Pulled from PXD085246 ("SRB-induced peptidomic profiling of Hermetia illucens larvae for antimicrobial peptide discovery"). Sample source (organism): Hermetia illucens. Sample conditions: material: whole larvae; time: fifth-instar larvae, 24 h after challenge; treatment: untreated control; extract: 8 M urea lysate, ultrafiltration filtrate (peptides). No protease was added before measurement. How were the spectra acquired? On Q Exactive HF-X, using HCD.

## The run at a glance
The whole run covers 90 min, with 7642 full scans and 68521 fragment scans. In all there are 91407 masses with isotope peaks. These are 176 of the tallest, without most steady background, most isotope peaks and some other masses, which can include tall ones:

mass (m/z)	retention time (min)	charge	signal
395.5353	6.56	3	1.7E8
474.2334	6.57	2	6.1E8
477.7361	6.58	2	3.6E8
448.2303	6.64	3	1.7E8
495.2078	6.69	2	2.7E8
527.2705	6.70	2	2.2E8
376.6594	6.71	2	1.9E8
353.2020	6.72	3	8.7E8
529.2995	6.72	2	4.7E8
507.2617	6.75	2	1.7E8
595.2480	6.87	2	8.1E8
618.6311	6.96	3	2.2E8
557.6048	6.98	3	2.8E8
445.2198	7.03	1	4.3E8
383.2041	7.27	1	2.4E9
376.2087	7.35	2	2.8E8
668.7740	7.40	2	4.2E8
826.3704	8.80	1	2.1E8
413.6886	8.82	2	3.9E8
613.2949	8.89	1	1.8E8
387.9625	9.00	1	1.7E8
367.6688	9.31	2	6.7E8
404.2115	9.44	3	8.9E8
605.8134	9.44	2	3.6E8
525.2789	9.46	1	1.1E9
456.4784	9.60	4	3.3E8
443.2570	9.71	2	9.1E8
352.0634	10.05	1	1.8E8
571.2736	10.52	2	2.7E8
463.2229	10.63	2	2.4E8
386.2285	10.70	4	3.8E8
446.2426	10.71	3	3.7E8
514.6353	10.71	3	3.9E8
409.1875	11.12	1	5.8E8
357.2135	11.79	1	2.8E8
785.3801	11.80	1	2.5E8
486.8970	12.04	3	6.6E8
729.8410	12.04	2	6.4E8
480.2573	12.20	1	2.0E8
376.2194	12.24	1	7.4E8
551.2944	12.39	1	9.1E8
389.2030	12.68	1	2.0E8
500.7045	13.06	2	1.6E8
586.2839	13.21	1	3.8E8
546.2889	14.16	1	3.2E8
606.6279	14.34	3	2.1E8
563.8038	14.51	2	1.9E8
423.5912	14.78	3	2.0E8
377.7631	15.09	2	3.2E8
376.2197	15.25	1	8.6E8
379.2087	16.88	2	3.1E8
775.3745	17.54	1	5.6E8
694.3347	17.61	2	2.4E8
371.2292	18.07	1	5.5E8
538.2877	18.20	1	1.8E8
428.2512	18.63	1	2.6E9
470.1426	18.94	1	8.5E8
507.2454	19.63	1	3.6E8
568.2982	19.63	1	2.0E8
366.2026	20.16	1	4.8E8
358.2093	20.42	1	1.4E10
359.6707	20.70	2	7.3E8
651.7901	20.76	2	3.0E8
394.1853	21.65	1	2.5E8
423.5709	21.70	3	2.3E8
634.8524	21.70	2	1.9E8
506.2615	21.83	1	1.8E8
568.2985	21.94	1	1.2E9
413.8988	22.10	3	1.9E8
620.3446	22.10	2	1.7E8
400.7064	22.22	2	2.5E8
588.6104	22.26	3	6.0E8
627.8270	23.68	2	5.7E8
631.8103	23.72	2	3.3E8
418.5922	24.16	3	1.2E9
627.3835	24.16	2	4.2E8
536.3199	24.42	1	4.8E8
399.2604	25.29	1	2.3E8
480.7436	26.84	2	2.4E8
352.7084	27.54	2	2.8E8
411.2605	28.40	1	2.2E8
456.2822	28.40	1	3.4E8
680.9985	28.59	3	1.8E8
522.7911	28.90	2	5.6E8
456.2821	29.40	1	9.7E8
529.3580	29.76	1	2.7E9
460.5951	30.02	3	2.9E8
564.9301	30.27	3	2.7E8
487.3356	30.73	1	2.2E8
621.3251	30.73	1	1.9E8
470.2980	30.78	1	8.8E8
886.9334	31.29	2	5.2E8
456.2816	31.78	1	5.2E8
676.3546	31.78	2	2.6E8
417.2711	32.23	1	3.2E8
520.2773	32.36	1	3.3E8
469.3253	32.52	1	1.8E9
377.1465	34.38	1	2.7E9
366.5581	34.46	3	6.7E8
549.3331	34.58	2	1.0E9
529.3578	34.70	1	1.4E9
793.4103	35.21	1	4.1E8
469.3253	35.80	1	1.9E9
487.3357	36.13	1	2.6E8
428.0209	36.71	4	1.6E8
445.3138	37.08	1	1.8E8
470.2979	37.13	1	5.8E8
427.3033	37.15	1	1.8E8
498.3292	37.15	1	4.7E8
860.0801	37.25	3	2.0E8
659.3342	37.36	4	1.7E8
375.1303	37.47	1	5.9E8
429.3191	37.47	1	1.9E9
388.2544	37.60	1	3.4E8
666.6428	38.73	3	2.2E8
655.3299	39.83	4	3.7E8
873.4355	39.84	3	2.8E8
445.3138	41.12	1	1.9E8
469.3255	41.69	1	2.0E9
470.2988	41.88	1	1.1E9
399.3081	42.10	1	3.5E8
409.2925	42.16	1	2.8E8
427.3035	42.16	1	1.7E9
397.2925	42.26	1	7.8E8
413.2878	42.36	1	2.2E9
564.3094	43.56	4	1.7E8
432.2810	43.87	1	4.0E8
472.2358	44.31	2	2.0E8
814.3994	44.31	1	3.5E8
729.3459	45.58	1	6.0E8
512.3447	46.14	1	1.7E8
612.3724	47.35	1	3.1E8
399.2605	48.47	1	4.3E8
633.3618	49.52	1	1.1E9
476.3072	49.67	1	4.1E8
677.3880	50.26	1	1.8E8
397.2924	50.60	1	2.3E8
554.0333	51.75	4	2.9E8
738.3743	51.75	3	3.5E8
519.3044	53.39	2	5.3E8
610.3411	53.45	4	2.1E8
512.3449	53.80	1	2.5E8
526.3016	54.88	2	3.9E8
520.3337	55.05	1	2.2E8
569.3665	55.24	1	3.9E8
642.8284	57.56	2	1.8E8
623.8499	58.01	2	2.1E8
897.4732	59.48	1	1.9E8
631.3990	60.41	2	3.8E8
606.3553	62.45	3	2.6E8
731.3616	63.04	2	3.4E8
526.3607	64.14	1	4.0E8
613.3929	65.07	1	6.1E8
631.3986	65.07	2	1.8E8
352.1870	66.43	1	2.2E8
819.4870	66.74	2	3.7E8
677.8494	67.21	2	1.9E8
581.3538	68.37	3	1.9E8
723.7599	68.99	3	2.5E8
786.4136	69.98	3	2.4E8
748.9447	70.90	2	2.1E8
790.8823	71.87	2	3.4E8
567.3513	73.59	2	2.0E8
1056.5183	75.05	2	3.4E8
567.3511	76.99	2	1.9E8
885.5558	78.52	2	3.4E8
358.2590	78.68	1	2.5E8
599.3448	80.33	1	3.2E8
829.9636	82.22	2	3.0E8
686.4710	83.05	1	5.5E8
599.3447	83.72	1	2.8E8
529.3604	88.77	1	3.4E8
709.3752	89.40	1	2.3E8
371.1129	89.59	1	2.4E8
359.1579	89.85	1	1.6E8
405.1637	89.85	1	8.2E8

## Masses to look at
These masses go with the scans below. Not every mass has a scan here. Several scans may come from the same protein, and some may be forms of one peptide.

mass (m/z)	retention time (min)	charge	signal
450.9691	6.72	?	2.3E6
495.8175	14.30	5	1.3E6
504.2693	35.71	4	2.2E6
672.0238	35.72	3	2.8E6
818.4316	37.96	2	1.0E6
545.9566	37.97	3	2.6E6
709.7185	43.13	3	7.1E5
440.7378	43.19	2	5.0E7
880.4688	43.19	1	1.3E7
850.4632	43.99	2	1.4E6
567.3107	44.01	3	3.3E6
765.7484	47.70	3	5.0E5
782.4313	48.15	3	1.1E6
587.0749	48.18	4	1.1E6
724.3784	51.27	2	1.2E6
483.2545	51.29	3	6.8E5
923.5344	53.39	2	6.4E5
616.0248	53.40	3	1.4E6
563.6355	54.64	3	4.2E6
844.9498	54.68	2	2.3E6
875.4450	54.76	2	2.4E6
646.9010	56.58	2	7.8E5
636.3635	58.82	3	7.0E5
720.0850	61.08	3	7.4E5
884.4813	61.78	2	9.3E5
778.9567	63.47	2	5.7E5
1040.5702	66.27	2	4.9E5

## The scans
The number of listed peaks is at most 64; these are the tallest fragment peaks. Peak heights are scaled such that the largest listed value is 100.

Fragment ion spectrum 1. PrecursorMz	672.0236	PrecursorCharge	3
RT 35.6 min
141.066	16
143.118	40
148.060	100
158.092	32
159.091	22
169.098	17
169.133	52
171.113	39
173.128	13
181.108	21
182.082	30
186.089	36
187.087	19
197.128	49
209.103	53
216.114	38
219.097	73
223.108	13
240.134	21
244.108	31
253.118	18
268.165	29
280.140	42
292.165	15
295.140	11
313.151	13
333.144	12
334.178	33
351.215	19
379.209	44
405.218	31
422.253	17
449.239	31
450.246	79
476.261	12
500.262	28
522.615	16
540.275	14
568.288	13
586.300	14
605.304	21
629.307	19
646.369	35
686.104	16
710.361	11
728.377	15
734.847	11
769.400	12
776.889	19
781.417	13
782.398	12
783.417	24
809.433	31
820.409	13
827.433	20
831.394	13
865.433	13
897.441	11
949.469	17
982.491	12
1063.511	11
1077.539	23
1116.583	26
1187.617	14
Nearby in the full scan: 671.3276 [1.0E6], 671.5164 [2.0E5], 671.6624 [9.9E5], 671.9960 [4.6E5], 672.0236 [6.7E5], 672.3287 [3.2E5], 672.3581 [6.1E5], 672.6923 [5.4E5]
Rank 1: AVAHAPVYKSYVAAHPVAY - 99%
Source protein: Uncharacterized protein (HERILL_LOCUS5729, A0A7R8YRH1)
Fragment annotation:
143.118	a2
171.113	b2
182.082	y1
253.118	y2
268.165	internal APV
280.140	internal AHA
334.178	y3-H2O
351.215	a4
379.209	b4
405.218	b8++
422.253	a5
449.239	y4
450.246	b5
586.300	y5
646.369	b7
728.377	y7
783.417	b15++
809.433	b8
827.433	y8
1077.539	y10
1187.617	b11

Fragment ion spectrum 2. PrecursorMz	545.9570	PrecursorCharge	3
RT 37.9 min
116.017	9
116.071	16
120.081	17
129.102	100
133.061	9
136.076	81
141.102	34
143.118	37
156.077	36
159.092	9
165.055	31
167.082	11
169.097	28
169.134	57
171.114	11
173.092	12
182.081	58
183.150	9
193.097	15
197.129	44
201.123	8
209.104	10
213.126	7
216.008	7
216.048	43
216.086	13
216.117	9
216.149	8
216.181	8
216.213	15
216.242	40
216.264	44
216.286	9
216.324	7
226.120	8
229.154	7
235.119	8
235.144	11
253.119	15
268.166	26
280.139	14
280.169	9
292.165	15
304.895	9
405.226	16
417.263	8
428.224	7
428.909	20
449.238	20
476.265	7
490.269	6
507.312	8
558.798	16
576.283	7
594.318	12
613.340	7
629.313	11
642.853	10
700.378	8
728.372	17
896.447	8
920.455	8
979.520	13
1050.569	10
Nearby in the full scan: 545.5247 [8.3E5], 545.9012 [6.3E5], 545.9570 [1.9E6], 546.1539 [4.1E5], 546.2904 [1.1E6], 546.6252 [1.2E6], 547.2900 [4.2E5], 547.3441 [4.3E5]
Compared with scan 1, this peptide measures about 378.20 Da lighter. Recurring here: scan 1's y1, y2, y4 and y7. Shifted by that mass, divided by the ion's charge: that scan's b7 to 268.166 (b3 here), b15++ to 594.318 (b11++ here).
Rank 1: APVYKSYVAAHPVAY - 99%
Source protein: Uncharacterized protein (HERILL_LOCUS5729, A0A7R8YRH1)
Fragment annotation:
136.076	Y immonium
141.102	a2
169.097	b2
182.081	y1
253.119	y2
268.166	b3
280.139	internal AAH
280.169	b5++
405.226	internal AHPV
449.238	y4
490.269	b9++
594.318	b11++
642.853	b12++
728.372	y7
979.520	b9
1050.569	b10

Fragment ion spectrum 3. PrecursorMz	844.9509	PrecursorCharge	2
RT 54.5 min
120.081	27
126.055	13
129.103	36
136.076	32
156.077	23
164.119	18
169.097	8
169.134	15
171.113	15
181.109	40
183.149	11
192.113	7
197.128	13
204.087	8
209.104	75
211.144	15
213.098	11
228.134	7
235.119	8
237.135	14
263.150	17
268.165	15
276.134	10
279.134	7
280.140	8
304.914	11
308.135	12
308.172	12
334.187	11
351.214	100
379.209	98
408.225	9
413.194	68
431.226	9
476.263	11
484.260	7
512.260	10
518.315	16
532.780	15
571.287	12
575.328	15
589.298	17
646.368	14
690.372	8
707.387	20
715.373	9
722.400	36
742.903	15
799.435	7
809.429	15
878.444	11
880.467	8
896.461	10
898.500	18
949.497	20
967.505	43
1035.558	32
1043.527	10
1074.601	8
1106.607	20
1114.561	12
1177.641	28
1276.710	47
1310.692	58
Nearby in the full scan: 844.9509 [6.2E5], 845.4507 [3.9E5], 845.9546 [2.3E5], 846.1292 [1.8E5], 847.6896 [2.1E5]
Rank 1: VAAHPVAYSAPLVHAW - 99%
Source protein: Uncharacterized protein (HERILL_LOCUS5729, A0A7R8YRH1)
Fragment annotation:
136.076	Y immonium
169.097	internal AP
169.134	internal PV-CO
171.113	b2
181.109	internal AH-CO
183.149	internal PL-CO
197.128	internal PV
209.104	internal AH
211.144	internal PL
235.119	internal HP
237.135	internal VH
268.165	internal PVA
276.134	y2
280.140	internal AAH
308.172	internal VHA
334.187	internal HPV
351.214	a4
379.209	b4
413.194	y3
431.226	internal PVAY
476.263	b5
484.260	b10++
512.260	y4
532.780	b11++
575.328	b6
589.298	internal PVAYSA
646.368	b7
707.387	b14++
715.373	y13-H2O++
722.400	y6
742.903	b15++
809.429	b8
878.444	b9-H2O
880.467	y8
896.461	b9
949.497	b10-H2O
967.505	b10
1043.527	y9
1114.561	y10
1177.641	b12
1276.710	b13
1310.692	y12

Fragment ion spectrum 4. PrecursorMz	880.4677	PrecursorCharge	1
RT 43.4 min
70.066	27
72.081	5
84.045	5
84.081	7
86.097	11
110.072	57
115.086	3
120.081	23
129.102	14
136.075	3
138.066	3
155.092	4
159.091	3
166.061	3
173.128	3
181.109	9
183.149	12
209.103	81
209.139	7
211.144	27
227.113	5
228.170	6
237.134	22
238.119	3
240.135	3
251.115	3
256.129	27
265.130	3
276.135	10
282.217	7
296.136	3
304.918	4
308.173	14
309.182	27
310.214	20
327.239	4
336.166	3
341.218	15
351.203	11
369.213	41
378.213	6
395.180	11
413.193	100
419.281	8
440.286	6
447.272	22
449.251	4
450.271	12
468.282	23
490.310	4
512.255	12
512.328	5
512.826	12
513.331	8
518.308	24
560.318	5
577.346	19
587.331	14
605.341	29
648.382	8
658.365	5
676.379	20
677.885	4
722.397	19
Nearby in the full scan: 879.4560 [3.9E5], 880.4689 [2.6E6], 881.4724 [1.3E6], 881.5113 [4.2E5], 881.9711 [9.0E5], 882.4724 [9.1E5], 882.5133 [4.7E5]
Against scan 3, the neutral mass is about 808.43 Da lighter. The peaks in common include scan 3's y2, y3 and y6. Moved by the same mass: that scan's b12 to 369.213 (b4 here), b13 to 468.282 (b5 here).
Rank 1: SAPLVHAW - 95%
Source protein: Uncharacterized protein (HERILL_LOCUS5729, A0A7R8YRH1)
Fragment annotation:
70.066	P immonium
72.081	V immonium
86.097	L/I immonium
110.072	H immonium
159.091	W immonium
181.109	internal HA-CO
183.149	internal PL-CO
209.103	internal HA
209.139	internal VH-CO
211.144	internal PL
237.134	internal VH
256.129	b3
276.135	y2
308.173	internal VHA
310.214	internal PLV
341.218	a4
351.203	b4-H2O
369.213	b4
395.180	y3-H2O
413.193	y3
440.286	a5
447.272	internal PLVH
450.271	b5-H2O
468.282	b5
518.308	internal PLVHA
577.346	a6
587.331	b6-H2O
605.341	b6
648.382	a7
658.365	b7-H2O
676.379	b7
722.397	y6

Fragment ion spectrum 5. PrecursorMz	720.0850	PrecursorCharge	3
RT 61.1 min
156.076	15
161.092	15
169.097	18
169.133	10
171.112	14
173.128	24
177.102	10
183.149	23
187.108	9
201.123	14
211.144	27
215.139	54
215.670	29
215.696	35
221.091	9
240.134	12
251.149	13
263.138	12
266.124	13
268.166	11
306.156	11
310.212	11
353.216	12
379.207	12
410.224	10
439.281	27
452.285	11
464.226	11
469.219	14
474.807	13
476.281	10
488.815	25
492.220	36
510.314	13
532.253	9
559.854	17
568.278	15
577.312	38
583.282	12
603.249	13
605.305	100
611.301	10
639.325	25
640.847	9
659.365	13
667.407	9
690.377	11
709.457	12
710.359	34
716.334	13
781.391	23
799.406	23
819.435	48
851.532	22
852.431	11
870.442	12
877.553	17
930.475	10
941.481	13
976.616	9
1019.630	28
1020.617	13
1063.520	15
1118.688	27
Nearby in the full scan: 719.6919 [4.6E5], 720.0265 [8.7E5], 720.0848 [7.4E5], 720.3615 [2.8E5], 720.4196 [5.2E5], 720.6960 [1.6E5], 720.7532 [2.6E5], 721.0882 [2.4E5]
Rank 1: AAPIVKTVAPAVVAAPAHYVAAA - 99%
Source protein: Uncharacterized protein (HERILL_LOCUS5729, A0A7R8YRH1)
Fragment annotation:
161.092	y2
240.134	b3
353.216	b4
452.285	b5
510.314	b11++
559.854	b12++
799.406	y8
851.532	b9
870.442	y9
941.481	y10
1019.630	b11
1118.688	b12

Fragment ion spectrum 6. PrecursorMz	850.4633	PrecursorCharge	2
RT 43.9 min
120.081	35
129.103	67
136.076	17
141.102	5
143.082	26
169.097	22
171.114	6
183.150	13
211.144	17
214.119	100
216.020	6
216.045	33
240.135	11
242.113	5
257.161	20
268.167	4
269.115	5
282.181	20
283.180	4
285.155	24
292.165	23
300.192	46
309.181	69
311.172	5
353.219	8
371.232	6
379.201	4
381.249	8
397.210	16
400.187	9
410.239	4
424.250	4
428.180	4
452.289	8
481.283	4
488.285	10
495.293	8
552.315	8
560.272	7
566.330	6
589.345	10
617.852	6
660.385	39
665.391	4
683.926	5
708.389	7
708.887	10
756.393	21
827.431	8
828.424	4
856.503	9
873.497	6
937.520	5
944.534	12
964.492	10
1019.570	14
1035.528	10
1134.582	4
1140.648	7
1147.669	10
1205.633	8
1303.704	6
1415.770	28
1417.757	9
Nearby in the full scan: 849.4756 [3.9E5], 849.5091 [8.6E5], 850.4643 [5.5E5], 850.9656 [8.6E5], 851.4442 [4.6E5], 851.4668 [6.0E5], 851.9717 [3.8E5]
Rank 1: AAAAPLAVAHAPVYKSY - 99%
Source protein: Uncharacterized protein (HERILL_LOCUS5729, A0A7R8YRH1)
Fragment annotation:
136.076	Y immonium
143.082	b2
214.119	b3
240.135	internal AAP
257.161	a4
268.167	internal APV
269.115	y2
282.181	internal APL
285.155	b4
311.172	internal AAAP
353.219	internal AAPL
379.201	y3-H2O
381.249	internal PLAV
397.210	y3
452.289	internal PLAVA
488.285	internal PVYK
495.293	b6
560.272	y4
566.330	b7
589.345	internal PLAVAH
708.389	y13++
708.887	y13++ isotope
756.393	y6
827.431	y7
873.497	b10
944.534	b11
964.492	y8
1035.528	y9
1140.648	b13
1205.633	y11
1415.770	y13

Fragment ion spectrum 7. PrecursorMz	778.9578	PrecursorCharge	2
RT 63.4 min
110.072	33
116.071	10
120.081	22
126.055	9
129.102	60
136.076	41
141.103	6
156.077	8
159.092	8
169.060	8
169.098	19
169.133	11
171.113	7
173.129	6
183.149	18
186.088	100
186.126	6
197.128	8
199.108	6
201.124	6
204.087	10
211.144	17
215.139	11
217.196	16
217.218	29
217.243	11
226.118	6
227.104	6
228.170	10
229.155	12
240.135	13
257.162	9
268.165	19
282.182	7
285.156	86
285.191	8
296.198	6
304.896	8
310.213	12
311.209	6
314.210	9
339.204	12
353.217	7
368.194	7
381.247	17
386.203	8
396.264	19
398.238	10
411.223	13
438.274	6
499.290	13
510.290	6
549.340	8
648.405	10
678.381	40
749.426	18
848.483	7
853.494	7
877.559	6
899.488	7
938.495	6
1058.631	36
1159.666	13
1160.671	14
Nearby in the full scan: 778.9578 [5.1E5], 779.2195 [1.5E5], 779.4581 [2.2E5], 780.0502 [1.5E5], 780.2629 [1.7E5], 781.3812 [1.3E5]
Rank 1: ANVITPIVAPAVKTY - 99%
Source protein: Uncharacterized protein (HERILL_LOCUS5729, A0A7R8YRH1)
Fragment annotation:
136.076	Y immonium
141.103	internal AP-CO
169.060	b2-NH3
169.098	internal AP
171.113	internal VA
183.149	internal PI-CO
186.088	b2
197.128	internal IT-H2O
199.108	internal TP
211.144	internal PI
215.139	internal IT
228.170	internal VK
240.135	internal APA
257.162	a3
268.165	internal VAP
285.156	b3
310.213	internal PIV
339.204	internal VAPA
381.247	internal PIVA
398.238	b4
411.223	y3
499.290	b5
510.290	y4
549.340	internal PIVAPA
678.381	y6
749.426	y7
848.483	y8
1058.631	y10
1159.666	y11
1160.671	y11 isotope

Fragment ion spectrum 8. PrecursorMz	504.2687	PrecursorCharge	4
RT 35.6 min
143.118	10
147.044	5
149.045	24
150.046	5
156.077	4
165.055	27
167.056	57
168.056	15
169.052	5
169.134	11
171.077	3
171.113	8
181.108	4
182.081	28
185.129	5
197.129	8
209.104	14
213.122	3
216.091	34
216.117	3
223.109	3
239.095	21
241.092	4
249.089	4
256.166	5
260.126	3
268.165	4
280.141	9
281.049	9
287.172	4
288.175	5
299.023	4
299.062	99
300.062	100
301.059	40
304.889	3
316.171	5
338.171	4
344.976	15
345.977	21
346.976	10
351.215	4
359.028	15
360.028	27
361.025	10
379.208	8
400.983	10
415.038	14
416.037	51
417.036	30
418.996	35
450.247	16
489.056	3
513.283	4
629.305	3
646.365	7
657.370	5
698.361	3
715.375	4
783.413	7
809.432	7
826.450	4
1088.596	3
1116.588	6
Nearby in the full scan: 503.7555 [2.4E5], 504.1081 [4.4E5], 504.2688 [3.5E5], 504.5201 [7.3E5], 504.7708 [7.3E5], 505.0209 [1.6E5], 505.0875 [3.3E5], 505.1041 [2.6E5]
The same neutral mass as scan 1, at another charge and at about the same time. Recurring here: scan 1's b2, b4, b5, b7, b8, b15++ and y1.
Rank 1: AVAHAPVYKSYVAAHPVAY - 90%
Source protein: Uncharacterized protein (HERILL_LOCUS5729, A0A7R8YRH1)
Fragment annotation:
143.118	a2
171.113	b2
182.081	y1
351.215	a4
379.208	b4
450.247	b5
646.365	b7
783.413	b15++
809.432	b8

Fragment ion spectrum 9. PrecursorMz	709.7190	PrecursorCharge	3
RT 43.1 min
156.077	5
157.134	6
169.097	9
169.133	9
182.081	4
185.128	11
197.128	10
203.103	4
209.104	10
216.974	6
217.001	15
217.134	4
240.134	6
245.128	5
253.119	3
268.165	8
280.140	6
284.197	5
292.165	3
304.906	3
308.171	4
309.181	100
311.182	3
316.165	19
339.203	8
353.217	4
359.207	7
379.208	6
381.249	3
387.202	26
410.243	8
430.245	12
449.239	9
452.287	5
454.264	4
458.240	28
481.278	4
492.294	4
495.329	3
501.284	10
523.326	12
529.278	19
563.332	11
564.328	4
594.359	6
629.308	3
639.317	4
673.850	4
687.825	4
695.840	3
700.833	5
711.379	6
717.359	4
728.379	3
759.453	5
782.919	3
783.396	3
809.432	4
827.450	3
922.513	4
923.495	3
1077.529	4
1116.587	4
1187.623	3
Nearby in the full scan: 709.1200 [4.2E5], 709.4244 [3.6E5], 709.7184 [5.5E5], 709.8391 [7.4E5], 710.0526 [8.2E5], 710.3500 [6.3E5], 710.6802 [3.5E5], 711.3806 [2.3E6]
Against scan 1, this peptide measures about 113.09 Da heavier. The peaks in common include that scan's y1, y2, y4, y7, y8 and y10. Shifted by that mass: scan 1's b2 to 284.197 (b3 here), b4 to 492.294 (b5 here), b5 to 563.332 (b6 here), b7 to 759.453 (b8 here), b8 to 922.513 (b9 here).
Rank 1: LAVAHAPVYKSYVAAHPVAY - 99%
Source protein: Uncharacterized protein (HERILL_LOCUS5729, A0A7R8YRH1)
Fragment annotation:
157.134	a2
182.081	y1
185.128	b2
253.119	y2
284.197	b3
449.239	y4
492.294	b5
563.332	b6
728.379	y7
759.453	b8
782.919	y14++
809.432	y15-H2O++
827.450	y8
922.513	b9
1077.529	y10
1187.623	y11-H2O

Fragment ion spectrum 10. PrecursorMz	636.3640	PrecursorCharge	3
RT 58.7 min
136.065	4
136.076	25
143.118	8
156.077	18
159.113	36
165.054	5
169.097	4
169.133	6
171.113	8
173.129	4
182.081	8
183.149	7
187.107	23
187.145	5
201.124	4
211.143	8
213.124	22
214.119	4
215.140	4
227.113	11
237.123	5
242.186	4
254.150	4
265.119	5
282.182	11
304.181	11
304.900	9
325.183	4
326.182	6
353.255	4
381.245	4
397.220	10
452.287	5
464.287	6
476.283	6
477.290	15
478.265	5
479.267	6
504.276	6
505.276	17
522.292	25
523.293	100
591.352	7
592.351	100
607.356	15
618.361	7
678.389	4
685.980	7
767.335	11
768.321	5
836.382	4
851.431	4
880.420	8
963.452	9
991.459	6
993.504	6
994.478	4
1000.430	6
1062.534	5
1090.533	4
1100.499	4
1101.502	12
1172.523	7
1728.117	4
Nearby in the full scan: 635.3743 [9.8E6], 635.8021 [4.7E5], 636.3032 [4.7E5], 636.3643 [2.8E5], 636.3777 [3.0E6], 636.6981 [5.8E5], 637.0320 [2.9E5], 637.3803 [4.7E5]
Rank 1: SVAGPVLKTYAAAAPLAVAH - 90%
Source protein: Uncharacterized protein (HERILL_LOCUS5729, A0A7R8YRH1)
Fragment annotation:
136.076	Y immonium
156.077	y1
159.113	a2
169.097	b2-H2O
187.107	b2
214.119	internal AAA
227.113	y2
254.150	internal GPV
282.182	internal APL
304.181	y6++
326.182	y3
397.220	y4
452.287	internal PLAVA
607.356	y6
678.389	y7

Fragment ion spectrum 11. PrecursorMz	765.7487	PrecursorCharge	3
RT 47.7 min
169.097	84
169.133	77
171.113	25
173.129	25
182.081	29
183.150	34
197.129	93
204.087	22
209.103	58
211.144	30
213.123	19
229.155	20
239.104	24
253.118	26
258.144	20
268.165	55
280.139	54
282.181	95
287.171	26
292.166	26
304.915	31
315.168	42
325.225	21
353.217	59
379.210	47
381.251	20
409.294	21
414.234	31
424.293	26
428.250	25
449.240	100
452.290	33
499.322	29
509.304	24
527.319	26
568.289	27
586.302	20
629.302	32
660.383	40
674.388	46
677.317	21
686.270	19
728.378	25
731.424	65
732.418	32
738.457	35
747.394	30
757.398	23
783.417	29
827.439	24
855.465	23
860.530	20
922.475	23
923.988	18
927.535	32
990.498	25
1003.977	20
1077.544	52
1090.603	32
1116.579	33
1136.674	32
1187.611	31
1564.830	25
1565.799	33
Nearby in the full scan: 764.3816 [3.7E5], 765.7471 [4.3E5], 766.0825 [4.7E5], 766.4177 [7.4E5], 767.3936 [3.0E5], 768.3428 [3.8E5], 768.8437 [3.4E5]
Against scan 9, the neutral mass is about 168.09 Da heavier. Shared peaks include scan 9's y1, y2, y4, y7, y8 and y10. Shifted by that mass: scan 9's b2 to 353.217 (b4 here), b3 to 452.290 (b5 here), b5 to 660.383 (b7 here), b6 to 731.424 (b8 here), b8 to 927.535 (b10 here).
Rank 1: APLAVAHAPVYKSYVAAHPVAY - 99%
Source protein: Uncharacterized protein (HERILL_LOCUS5729, A0A7R8YRH1)
Fragment annotation:
169.097	b2
182.081	y1
253.118	y2
268.165	internal APV
280.139	internal AHA
282.181	b3
325.225	a4
353.217	b4
379.210	internal AVAH
381.251	internal PLAV
424.293	a5
449.240	y4
452.290	b5
586.302	y5
660.383	b7
728.378	y7
731.424	b8
827.439	y8
855.465	b17++
922.475	y17++
923.988	b18++
927.535	b10
990.498	y9
1077.544	y10
1090.603	b11
1187.611	y11-H2O
1564.830	y14

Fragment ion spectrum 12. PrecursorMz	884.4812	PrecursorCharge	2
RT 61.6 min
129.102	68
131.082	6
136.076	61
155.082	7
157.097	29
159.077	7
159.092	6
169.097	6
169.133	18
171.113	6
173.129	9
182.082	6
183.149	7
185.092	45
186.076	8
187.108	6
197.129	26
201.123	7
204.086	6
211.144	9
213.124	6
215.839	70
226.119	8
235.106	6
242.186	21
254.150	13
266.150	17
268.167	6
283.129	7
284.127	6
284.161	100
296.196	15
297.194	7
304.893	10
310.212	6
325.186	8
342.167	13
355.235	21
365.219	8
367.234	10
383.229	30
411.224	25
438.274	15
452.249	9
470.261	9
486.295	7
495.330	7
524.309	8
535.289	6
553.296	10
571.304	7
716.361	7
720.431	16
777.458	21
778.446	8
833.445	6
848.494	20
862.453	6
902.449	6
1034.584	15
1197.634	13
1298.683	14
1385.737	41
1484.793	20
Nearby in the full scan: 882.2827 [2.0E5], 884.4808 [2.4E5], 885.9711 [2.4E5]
Rank 1: SPVVSTYSVAGPVLKTY - 99%
Source protein: Uncharacterized protein (HERILL_LOCUS5729, A0A7R8YRH1)
Fragment annotation:
136.076	Y immonium
155.082	internal GP
157.097	a2
169.097	internal VS-H2O
169.133	internal PV-CO
171.113	internal VA
182.082	y1
185.092	b2
187.108	internal VS
197.129	internal PV
226.119	internal AGP
242.186	internal LK
254.150	internal GPV
266.150	b3-H2O
283.129	y2
284.161	b3
296.196	internal PVV
310.212	internal PVL
325.186	internal VAGP
355.235	a4
365.219	b4-H2O
367.234	internal GPVL
383.229	b4
411.224	y3
452.249	b5-H2O
470.261	b5
524.309	y4
553.296	b6-H2O
571.304	b6
716.361	b7-H2O
720.431	y6
777.458	y7
848.494	y8
902.449	b9-H2O
1034.584	y10
1197.634	y11
1298.683	y12
1385.737	y13
1484.793	y14

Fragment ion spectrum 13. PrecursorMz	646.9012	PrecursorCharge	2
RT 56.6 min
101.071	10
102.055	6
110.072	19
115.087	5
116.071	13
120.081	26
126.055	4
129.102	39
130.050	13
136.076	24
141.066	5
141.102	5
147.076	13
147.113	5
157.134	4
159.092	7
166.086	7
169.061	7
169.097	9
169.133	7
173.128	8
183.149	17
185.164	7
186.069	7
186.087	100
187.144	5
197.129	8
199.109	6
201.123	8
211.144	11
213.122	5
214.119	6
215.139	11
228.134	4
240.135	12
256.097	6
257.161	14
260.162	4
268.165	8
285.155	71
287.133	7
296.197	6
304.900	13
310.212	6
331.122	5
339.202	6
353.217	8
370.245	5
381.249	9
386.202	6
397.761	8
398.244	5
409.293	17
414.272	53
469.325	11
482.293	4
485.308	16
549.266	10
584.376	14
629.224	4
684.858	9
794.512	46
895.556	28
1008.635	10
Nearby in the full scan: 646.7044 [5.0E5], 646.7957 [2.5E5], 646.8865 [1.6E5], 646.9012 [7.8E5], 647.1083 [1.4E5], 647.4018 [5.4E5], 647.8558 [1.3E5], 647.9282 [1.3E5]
Relative to scan 7, the neutral mass is about 264.11 Da lighter. The peaks in common include scan 7's b2, b3 and b4. Moved by the same mass: that scan's y3 to 147.113 (y1 here), y6 to 414.272 (y4 here), y7 to 485.308 (y5 here), y8 to 584.376 (y6 here), y10 to 794.512 (y8 here).
Rank 1: ANVITPIVAPAVK - 99%
Source protein: Uncharacterized protein (HERILL_LOCUS5729, A0A7R8YRH1)
Fragment annotation:
129.102	y1-H2O
141.102	internal AP-CO
147.113	y1
169.061	b2-NH3
169.097	internal AP
183.149	internal PI-CO
186.087	b2
187.144	internal IT-CO
197.129	internal IT-H2O
199.109	internal TP
211.144	internal PI
214.119	internal NV
215.139	internal IT
240.135	internal APA
257.161	a3
268.165	internal VAP
285.155	b3
310.212	internal PIV
339.202	internal VAPA
370.245	a4
381.249	internal PIVA
397.761	y8++
398.244	b4
414.272	y4
485.308	y5
584.376	y6
794.512	y8
895.556	y9
1008.635	y10

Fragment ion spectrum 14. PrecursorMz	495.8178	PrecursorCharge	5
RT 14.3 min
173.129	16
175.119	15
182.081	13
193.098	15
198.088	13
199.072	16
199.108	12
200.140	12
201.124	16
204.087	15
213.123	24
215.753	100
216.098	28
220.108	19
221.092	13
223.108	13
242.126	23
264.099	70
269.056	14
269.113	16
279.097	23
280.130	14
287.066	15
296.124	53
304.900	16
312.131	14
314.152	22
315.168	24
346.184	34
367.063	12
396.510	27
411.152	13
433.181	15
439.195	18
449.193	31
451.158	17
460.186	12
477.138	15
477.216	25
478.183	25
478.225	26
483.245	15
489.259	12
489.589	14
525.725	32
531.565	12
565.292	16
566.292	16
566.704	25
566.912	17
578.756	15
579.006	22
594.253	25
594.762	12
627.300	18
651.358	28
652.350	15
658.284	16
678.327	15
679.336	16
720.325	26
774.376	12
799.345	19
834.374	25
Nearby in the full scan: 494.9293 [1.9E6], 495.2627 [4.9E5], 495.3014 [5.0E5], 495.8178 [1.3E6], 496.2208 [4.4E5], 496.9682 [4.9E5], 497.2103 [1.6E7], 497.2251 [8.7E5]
Rank 1: YGIRDYDGGYGAHGGHGDGSHGNR - 90%
Source protein: Uncharacterized protein (HERILL_LOCUS1418, A0A7R8UC95)
Fragment annotation:
175.119	y1
193.098	a2
221.092	b2
242.126	y4++
314.152	y6++
346.184	y3
396.510	y12+++
439.195	y14+++
460.186	y9-NH3++
483.245	y4
525.725	y11++
531.565	y17+++
594.253	y12++
627.300	y6
658.284	y14++
799.345	y8

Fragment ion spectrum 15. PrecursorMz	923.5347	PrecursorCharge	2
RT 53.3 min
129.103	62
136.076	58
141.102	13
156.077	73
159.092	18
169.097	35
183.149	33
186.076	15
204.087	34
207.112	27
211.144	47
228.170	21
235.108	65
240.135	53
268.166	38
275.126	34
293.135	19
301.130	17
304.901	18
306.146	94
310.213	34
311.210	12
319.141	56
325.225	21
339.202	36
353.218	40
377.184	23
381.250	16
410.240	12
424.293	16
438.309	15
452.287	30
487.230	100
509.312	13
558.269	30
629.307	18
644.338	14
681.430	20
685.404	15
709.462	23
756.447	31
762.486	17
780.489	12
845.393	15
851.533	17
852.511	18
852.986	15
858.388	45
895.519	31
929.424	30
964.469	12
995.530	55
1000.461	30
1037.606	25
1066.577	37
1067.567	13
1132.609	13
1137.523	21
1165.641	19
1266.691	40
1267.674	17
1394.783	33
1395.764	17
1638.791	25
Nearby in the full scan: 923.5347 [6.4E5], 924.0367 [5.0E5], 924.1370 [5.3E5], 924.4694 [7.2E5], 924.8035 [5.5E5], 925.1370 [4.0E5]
Against scan 5, the neutral mass is about 312.18 Da lighter. The peaks in common include that scan's b3, b4, b5 and b9. Moved by the same mass: that scan's y8 to 487.230 (y4 here), y9 to 558.269 (y5 here), y10 to 629.307 (y6 here).
Rank 1: AAPIVKTVAPAVVAAPAHY - 99%
Source protein: Uncharacterized protein (HERILL_LOCUS5729, A0A7R8YRH1)
Fragment annotation:
136.076	Y immonium
240.135	b3
268.166	internal VAP
301.130	y2-H2O
310.213	internal PIV
319.141	y2
325.225	a4
339.202	internal VAPA
353.218	b4
381.250	internal APIV
424.293	a5
438.309	internal PIVK
452.287	b5
487.230	y4
509.312	internal PAVVAA
558.269	y5
629.307	y6
681.430	b7
762.486	b8-H2O
780.489	b8
851.533	b9
995.530	y10
1066.577	y11
1165.641	y12
1266.691	y13
1394.783	y14

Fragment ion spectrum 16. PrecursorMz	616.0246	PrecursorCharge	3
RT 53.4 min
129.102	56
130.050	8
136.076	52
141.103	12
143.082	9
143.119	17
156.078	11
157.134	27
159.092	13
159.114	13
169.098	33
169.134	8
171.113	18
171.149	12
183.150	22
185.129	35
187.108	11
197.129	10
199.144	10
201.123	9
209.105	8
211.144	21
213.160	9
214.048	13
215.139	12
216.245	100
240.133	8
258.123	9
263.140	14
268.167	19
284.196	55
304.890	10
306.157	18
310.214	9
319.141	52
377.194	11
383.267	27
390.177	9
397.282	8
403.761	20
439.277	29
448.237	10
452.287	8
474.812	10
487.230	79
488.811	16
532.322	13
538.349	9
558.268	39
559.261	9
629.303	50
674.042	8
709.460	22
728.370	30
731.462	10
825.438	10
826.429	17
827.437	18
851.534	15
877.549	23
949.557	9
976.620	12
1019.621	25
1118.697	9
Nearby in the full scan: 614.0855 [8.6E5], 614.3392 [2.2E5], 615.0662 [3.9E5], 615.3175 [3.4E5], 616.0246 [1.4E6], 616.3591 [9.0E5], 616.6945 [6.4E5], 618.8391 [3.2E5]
Same neutral mass as scan 15, in a different charge state and at about the same time. Shared peaks include that scan's b3, b5, b9, y2, y4, y5 and y6.
Rank 1: AAPIVKTVAPAVVAAPAHY - 99%
Source protein: Uncharacterized protein (HERILL_LOCUS5729, A0A7R8YRH1)
Fragment annotation:
136.076	Y immonium
143.082	b2
240.133	b3
268.167	internal VAP
306.157	internal PAH
310.214	internal PIV
319.141	y2
377.194	internal APAH
390.177	y3
452.287	b5
487.230	y4
558.268	y5
629.303	y6
728.370	y7
827.437	y8
851.534	b9
1019.621	b11
1118.697	b12

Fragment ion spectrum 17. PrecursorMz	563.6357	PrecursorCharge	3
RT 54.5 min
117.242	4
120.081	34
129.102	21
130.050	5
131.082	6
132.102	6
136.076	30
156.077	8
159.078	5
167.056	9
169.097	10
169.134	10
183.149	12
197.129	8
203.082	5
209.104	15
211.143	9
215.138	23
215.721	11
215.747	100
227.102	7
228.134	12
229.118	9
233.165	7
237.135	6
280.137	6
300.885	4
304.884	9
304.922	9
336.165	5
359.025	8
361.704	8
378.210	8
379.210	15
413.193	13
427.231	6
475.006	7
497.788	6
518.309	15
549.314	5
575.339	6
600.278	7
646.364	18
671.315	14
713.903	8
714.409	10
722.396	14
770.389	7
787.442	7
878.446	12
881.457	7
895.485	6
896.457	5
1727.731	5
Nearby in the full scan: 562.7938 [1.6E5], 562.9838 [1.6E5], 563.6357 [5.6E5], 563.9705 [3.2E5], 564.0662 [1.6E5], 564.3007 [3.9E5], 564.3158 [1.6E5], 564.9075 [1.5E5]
The same neutral mass as scan 3, at another charge and at about the same time. Shared peaks include that scan's b4, b6, b7, b9, y3 and y6.
Rank 1: VAAHPVAYSAPLVHAW - 90%
Source protein: Uncharacterized protein (HERILL_LOCUS5729, A0A7R8YRH1)
Fragment annotation:
136.076	Y immonium
361.704	y6++
379.210	b4
413.193	y3
575.339	b6
646.364	b7
722.396	y6
878.446	b9-H2O
896.457	b9

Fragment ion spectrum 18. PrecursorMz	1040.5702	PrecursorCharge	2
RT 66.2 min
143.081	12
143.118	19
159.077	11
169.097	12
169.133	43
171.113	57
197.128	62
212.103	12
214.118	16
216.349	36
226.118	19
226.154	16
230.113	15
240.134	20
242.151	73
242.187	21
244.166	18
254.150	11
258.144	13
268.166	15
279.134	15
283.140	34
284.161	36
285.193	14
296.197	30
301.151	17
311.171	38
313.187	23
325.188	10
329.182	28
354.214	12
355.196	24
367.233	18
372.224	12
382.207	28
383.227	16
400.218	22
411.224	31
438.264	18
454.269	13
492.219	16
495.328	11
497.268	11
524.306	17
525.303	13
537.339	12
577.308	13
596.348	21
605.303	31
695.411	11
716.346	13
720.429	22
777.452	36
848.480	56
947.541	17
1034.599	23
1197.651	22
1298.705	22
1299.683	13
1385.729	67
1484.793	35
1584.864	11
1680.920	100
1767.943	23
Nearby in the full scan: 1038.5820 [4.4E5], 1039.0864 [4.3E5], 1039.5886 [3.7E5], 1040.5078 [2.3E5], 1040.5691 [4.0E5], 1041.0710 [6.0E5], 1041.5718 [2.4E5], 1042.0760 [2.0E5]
Against scan 12, the neutral mass is about 312.18 Da heavier. The peaks in common include that scan's y6, y7, y8, y10, y11, y12, y13 and y14. Shifted by that mass: scan 12's b2 to 497.268 (b6 here), b3 to 596.348 (b7 here), b4 to 695.411 (b8 here).
Rank 1: VAAASPVVSTYSVAGPVLKTY - 99%
Source protein: Uncharacterized protein (HERILL_LOCUS5729, A0A7R8YRH1)
Fragment annotation:
143.081	internal AA
143.118	a2
159.077	internal AS
169.133	internal PV-CO
171.113	b2
197.128	internal PV
212.103	internal AAS-H2O
214.118	internal AAA
226.118	internal AGP
230.113	internal AAS
240.134	internal SVA-H2O
242.151	b3
242.187	internal LK
254.150	internal GPV
258.144	internal SVA
284.161	internal SPV
285.193	a4
296.197	internal PVV
301.151	internal AAAS
313.187	b4
325.188	internal VAGP
355.196	internal ASPV
367.233	internal GPVL
372.224	a5
382.207	b5-H2O
383.227	internal SPVV
400.218	b5
411.224	y3
497.268	b6
524.306	y4
596.348	b7
695.411	b8
720.429	y6
777.452	y7
848.480	y8
947.541	y9
1034.599	y10
1197.651	y11
1298.705	y12
1385.729	y13
1484.793	y14
1680.920	y16
1767.943	y17

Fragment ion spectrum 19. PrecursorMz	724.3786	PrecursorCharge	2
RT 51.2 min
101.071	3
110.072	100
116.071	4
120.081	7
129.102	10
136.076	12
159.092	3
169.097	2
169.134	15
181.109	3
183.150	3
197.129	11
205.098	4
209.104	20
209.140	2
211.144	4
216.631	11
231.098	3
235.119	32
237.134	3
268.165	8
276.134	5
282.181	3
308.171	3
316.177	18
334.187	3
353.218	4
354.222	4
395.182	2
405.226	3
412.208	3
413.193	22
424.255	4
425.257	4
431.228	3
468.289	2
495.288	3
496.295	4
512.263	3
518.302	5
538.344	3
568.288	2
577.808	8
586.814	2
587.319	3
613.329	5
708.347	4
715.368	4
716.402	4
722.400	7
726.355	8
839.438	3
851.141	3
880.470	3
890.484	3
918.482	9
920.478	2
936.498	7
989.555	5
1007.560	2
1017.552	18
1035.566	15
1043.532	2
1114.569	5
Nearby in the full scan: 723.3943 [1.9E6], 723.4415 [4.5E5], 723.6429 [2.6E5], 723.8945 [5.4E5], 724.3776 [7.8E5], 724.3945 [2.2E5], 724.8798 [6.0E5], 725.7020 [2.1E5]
Relative to scan 17, this peptide measures about 241.14 Da lighter. Shared peaks include that scan's y3 and y6. Moved by the same mass: that scan's b6 to 334.187 (b3 here), b7 to 405.226 (b4 here).
Rank 1: HPVAYSAPLVHAW - 99%
Source protein: Uncharacterized protein (HERILL_LOCUS5729, A0A7R8YRH1)
Fragment annotation:
110.072	H immonium
136.076	Y immonium
159.092	W immonium
169.097	internal AP
169.134	internal PV-CO
181.109	internal HA-CO
183.150	internal PL-CO
197.129	internal PV
205.098	y1
209.104	internal HA
209.140	internal VH-CO
211.144	internal PL
235.119	b2
237.134	internal VH
268.165	internal PVA
276.134	y2
282.181	internal APL
308.171	internal VHA
316.177	b3-H2O
334.187	b3
395.182	y3-H2O
405.226	b4
412.208	b8++
413.193	y3
431.228	internal PVAY
512.263	y4
568.288	b5
577.808	b11-H2O++
586.814	b11++
587.319	b11++ isotope
613.329	b12-H2O++
708.347	b7-H2O
715.368	p-H2O++
722.400	y6
726.355	b7
880.470	y8
918.482	b9-H2O
936.498	b9
1017.552	b10-H2O
1035.566	b10
1043.532	y9
1114.569	y10

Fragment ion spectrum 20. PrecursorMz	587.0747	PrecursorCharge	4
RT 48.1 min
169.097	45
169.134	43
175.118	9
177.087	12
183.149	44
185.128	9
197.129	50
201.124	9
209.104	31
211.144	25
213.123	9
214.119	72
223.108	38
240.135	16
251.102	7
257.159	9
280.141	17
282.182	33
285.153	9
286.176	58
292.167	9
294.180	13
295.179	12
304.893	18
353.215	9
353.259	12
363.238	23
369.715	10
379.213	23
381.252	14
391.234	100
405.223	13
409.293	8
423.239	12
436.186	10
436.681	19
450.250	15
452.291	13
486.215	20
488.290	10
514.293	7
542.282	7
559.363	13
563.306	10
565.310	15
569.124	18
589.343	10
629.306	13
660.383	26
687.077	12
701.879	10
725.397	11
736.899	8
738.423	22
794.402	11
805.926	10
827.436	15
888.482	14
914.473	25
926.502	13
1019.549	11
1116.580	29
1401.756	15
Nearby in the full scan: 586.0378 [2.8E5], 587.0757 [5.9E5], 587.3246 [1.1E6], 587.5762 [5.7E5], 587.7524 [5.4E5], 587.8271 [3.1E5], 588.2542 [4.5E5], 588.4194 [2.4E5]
Relative to scan 6, this peptide measures about 645.36 Da heavier. Recurring here: scan 6's b3 and b4. Moved by the same mass: scan 6's y2 to 914.473 (y9 here), y6 to 1401.756 (y13 here).
Rank 1: AAAAPLAVAHAPVYKSYVAAHPVA - 90%
Source protein: Uncharacterized protein (HERILL_LOCUS5729, A0A7R8YRH1)
Fragment annotation:
214.119	b3
257.159	a4
285.153	b4
286.176	y3
405.223	y4-H2O
423.239	y4
565.310	y6
736.899	y14++
827.436	y8
914.473	y9
926.502	b19++
1401.756	y13

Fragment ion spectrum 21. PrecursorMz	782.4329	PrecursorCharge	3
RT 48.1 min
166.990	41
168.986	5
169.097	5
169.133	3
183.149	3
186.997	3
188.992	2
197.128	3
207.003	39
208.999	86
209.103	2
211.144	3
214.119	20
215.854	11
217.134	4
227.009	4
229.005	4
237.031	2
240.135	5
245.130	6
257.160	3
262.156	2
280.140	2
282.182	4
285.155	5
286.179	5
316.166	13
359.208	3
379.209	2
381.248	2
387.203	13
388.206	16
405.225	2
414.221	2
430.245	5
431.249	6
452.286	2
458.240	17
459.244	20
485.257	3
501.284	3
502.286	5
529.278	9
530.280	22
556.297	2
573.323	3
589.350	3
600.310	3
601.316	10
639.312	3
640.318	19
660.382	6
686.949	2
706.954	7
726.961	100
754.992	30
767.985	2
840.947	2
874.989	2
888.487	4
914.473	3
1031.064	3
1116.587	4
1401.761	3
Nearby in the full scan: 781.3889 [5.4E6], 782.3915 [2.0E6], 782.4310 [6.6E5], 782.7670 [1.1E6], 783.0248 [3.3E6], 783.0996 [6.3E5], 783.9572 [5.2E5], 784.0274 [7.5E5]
Same neutral mass as scan 20, in a different charge state and at about the same time. The peaks in common include scan 20's b3, b4, y3, y9 and y13.
Rank 1: AAAAPLAVAHAPVYKSYVAAHPVA - 90%
Source protein: Uncharacterized protein (HERILL_LOCUS5729, A0A7R8YRH1)
Fragment annotation:
214.119	b3
257.160	a4
285.155	b4
286.179	y3
405.225	y4-H2O
414.221	y8++
840.947	y16++
914.473	y9
1031.064	y20++
1401.761	y13

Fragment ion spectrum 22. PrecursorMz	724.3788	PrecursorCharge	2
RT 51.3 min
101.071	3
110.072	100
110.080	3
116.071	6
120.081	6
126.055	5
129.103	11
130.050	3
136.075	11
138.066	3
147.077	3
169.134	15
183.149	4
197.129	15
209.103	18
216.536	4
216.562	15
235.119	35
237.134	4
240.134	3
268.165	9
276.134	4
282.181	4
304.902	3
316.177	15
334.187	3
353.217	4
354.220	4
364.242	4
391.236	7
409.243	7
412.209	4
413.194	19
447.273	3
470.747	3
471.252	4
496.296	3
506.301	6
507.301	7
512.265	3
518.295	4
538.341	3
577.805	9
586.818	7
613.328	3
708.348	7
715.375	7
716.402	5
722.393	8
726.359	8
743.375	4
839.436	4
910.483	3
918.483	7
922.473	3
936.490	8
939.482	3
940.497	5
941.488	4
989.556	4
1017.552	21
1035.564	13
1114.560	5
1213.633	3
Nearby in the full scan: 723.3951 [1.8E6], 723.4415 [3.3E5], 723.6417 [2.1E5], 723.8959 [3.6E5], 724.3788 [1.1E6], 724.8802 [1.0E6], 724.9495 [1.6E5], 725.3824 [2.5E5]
The same precursor as scan 19 and at about the same time. The peaks in common include scan 19's b9, b10, b11++, y2, y3, y4, y6 and y10.
Rank 1: HPVAYSAPLVHAW - 99%
Source protein: Uncharacterized protein (HERILL_LOCUS5729, A0A7R8YRH1)
Fragment annotation:
110.072	H immonium
136.075	Y immonium
169.134	internal PV-CO
197.129	internal PV
209.103	internal HA
235.119	b2
237.134	internal VH
268.165	internal PVA
276.134	y2
282.181	internal APL
316.177	b3-H2O
334.187	b3
412.209	b8++
413.194	y3
447.273	internal PLVH
512.265	y4
577.805	b11-H2O++
586.818	b11++
613.328	b12-H2O++
708.348	b7-H2O
715.375	p-H2O++
722.393	y6
726.359	b7
918.483	b9-H2O
936.490	b9
1017.552	b10-H2O
1035.564	b10
1114.560	y10
1213.633	y11

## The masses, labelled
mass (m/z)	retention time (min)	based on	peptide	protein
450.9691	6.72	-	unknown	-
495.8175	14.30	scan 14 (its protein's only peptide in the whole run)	YGIRDYDGGYGAHGGHGDGSHGNR	Uncharacterized protein (A0A7R8UC95) (rests on one peptide)
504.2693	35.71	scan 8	AVAHAPVYKSYVAAHPVAY	Uncharacterized protein (A0A7R8YRH1)
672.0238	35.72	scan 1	AVAHAPVYKSYVAAHPVAY	Uncharacterized protein (A0A7R8YRH1)
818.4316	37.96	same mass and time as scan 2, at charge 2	APVYKSYVAAHPVAY	Uncharacterized protein (A0A7R8YRH1)
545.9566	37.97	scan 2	APVYKSYVAAHPVAY	Uncharacterized protein (A0A7R8YRH1)
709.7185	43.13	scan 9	LAVAHAPVYKSYVAAHPVAY	Uncharacterized protein (A0A7R8YRH1)
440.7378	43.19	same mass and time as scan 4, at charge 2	SAPLVHAW	Uncharacterized protein (A0A7R8YRH1)
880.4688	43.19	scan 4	SAPLVHAW	Uncharacterized protein (A0A7R8YRH1)
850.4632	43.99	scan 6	AAAAPLAVAHAPVYKSY	Uncharacterized protein (A0A7R8YRH1)
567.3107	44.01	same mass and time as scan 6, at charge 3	AAAAPLAVAHAPVYKSY	Uncharacterized protein (A0A7R8YRH1)
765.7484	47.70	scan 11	APLAVAHAPVYKSYVAAHPVAY	Uncharacterized protein (A0A7R8YRH1)
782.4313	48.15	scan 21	AAAAPLAVAHAPVYKSYVAAHPVA	Uncharacterized protein (A0A7R8YRH1)
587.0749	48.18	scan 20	AAAAPLAVAHAPVYKSYVAAHPVA	Uncharacterized protein (A0A7R8YRH1)
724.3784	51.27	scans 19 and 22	HPVAYSAPLVHAW	Uncharacterized protein (A0A7R8YRH1)
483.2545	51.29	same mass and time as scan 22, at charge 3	HPVAYSAPLVHAW	Uncharacterized protein (A0A7R8YRH1)
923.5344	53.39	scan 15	AAPIVKTVAPAVVAAPAHY	Uncharacterized protein (A0A7R8YRH1)
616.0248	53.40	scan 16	AAPIVKTVAPAVVAAPAHY	Uncharacterized protein (A0A7R8YRH1)
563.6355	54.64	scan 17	VAAHPVAYSAPLVHAW	Uncharacterized protein (A0A7R8YRH1)
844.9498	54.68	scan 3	VAAHPVAYSAPLVHAW	Uncharacterized protein (A0A7R8YRH1)
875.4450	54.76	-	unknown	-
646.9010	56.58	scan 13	ANVITPIVAPAVK	Uncharacterized protein (A0A7R8YRH1)
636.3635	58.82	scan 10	SVAGPVLKTYAAAAPLAVAH	Uncharacterized protein (A0A7R8YRH1)
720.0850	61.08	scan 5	AAPIVKTVAPAVVAAPAHYVAAA	Uncharacterized protein (A0A7R8YRH1)
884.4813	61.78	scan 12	SPVVSTYSVAGPVLKTY	Uncharacterized protein (A0A7R8YRH1)
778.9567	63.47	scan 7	ANVITPIVAPAVKTY	Uncharacterized protein (A0A7R8YRH1)
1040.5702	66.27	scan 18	VAAASPVVSTYSVAGPVLKTY	Uncharacterized protein (A0A7R8YRH1)

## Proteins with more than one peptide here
- Scans 1, 2, 3, 4, 5, 6, 7, 8, 9, 10, 11, 12, 13, 15, 16, 17, 18, 19, 20, 21 and 22: 16 peptides of Uncharacterized protein (HERILL_LOCUS5729, A0A7R8YRH1). These scans cover residues 72-159 of its 159 residues.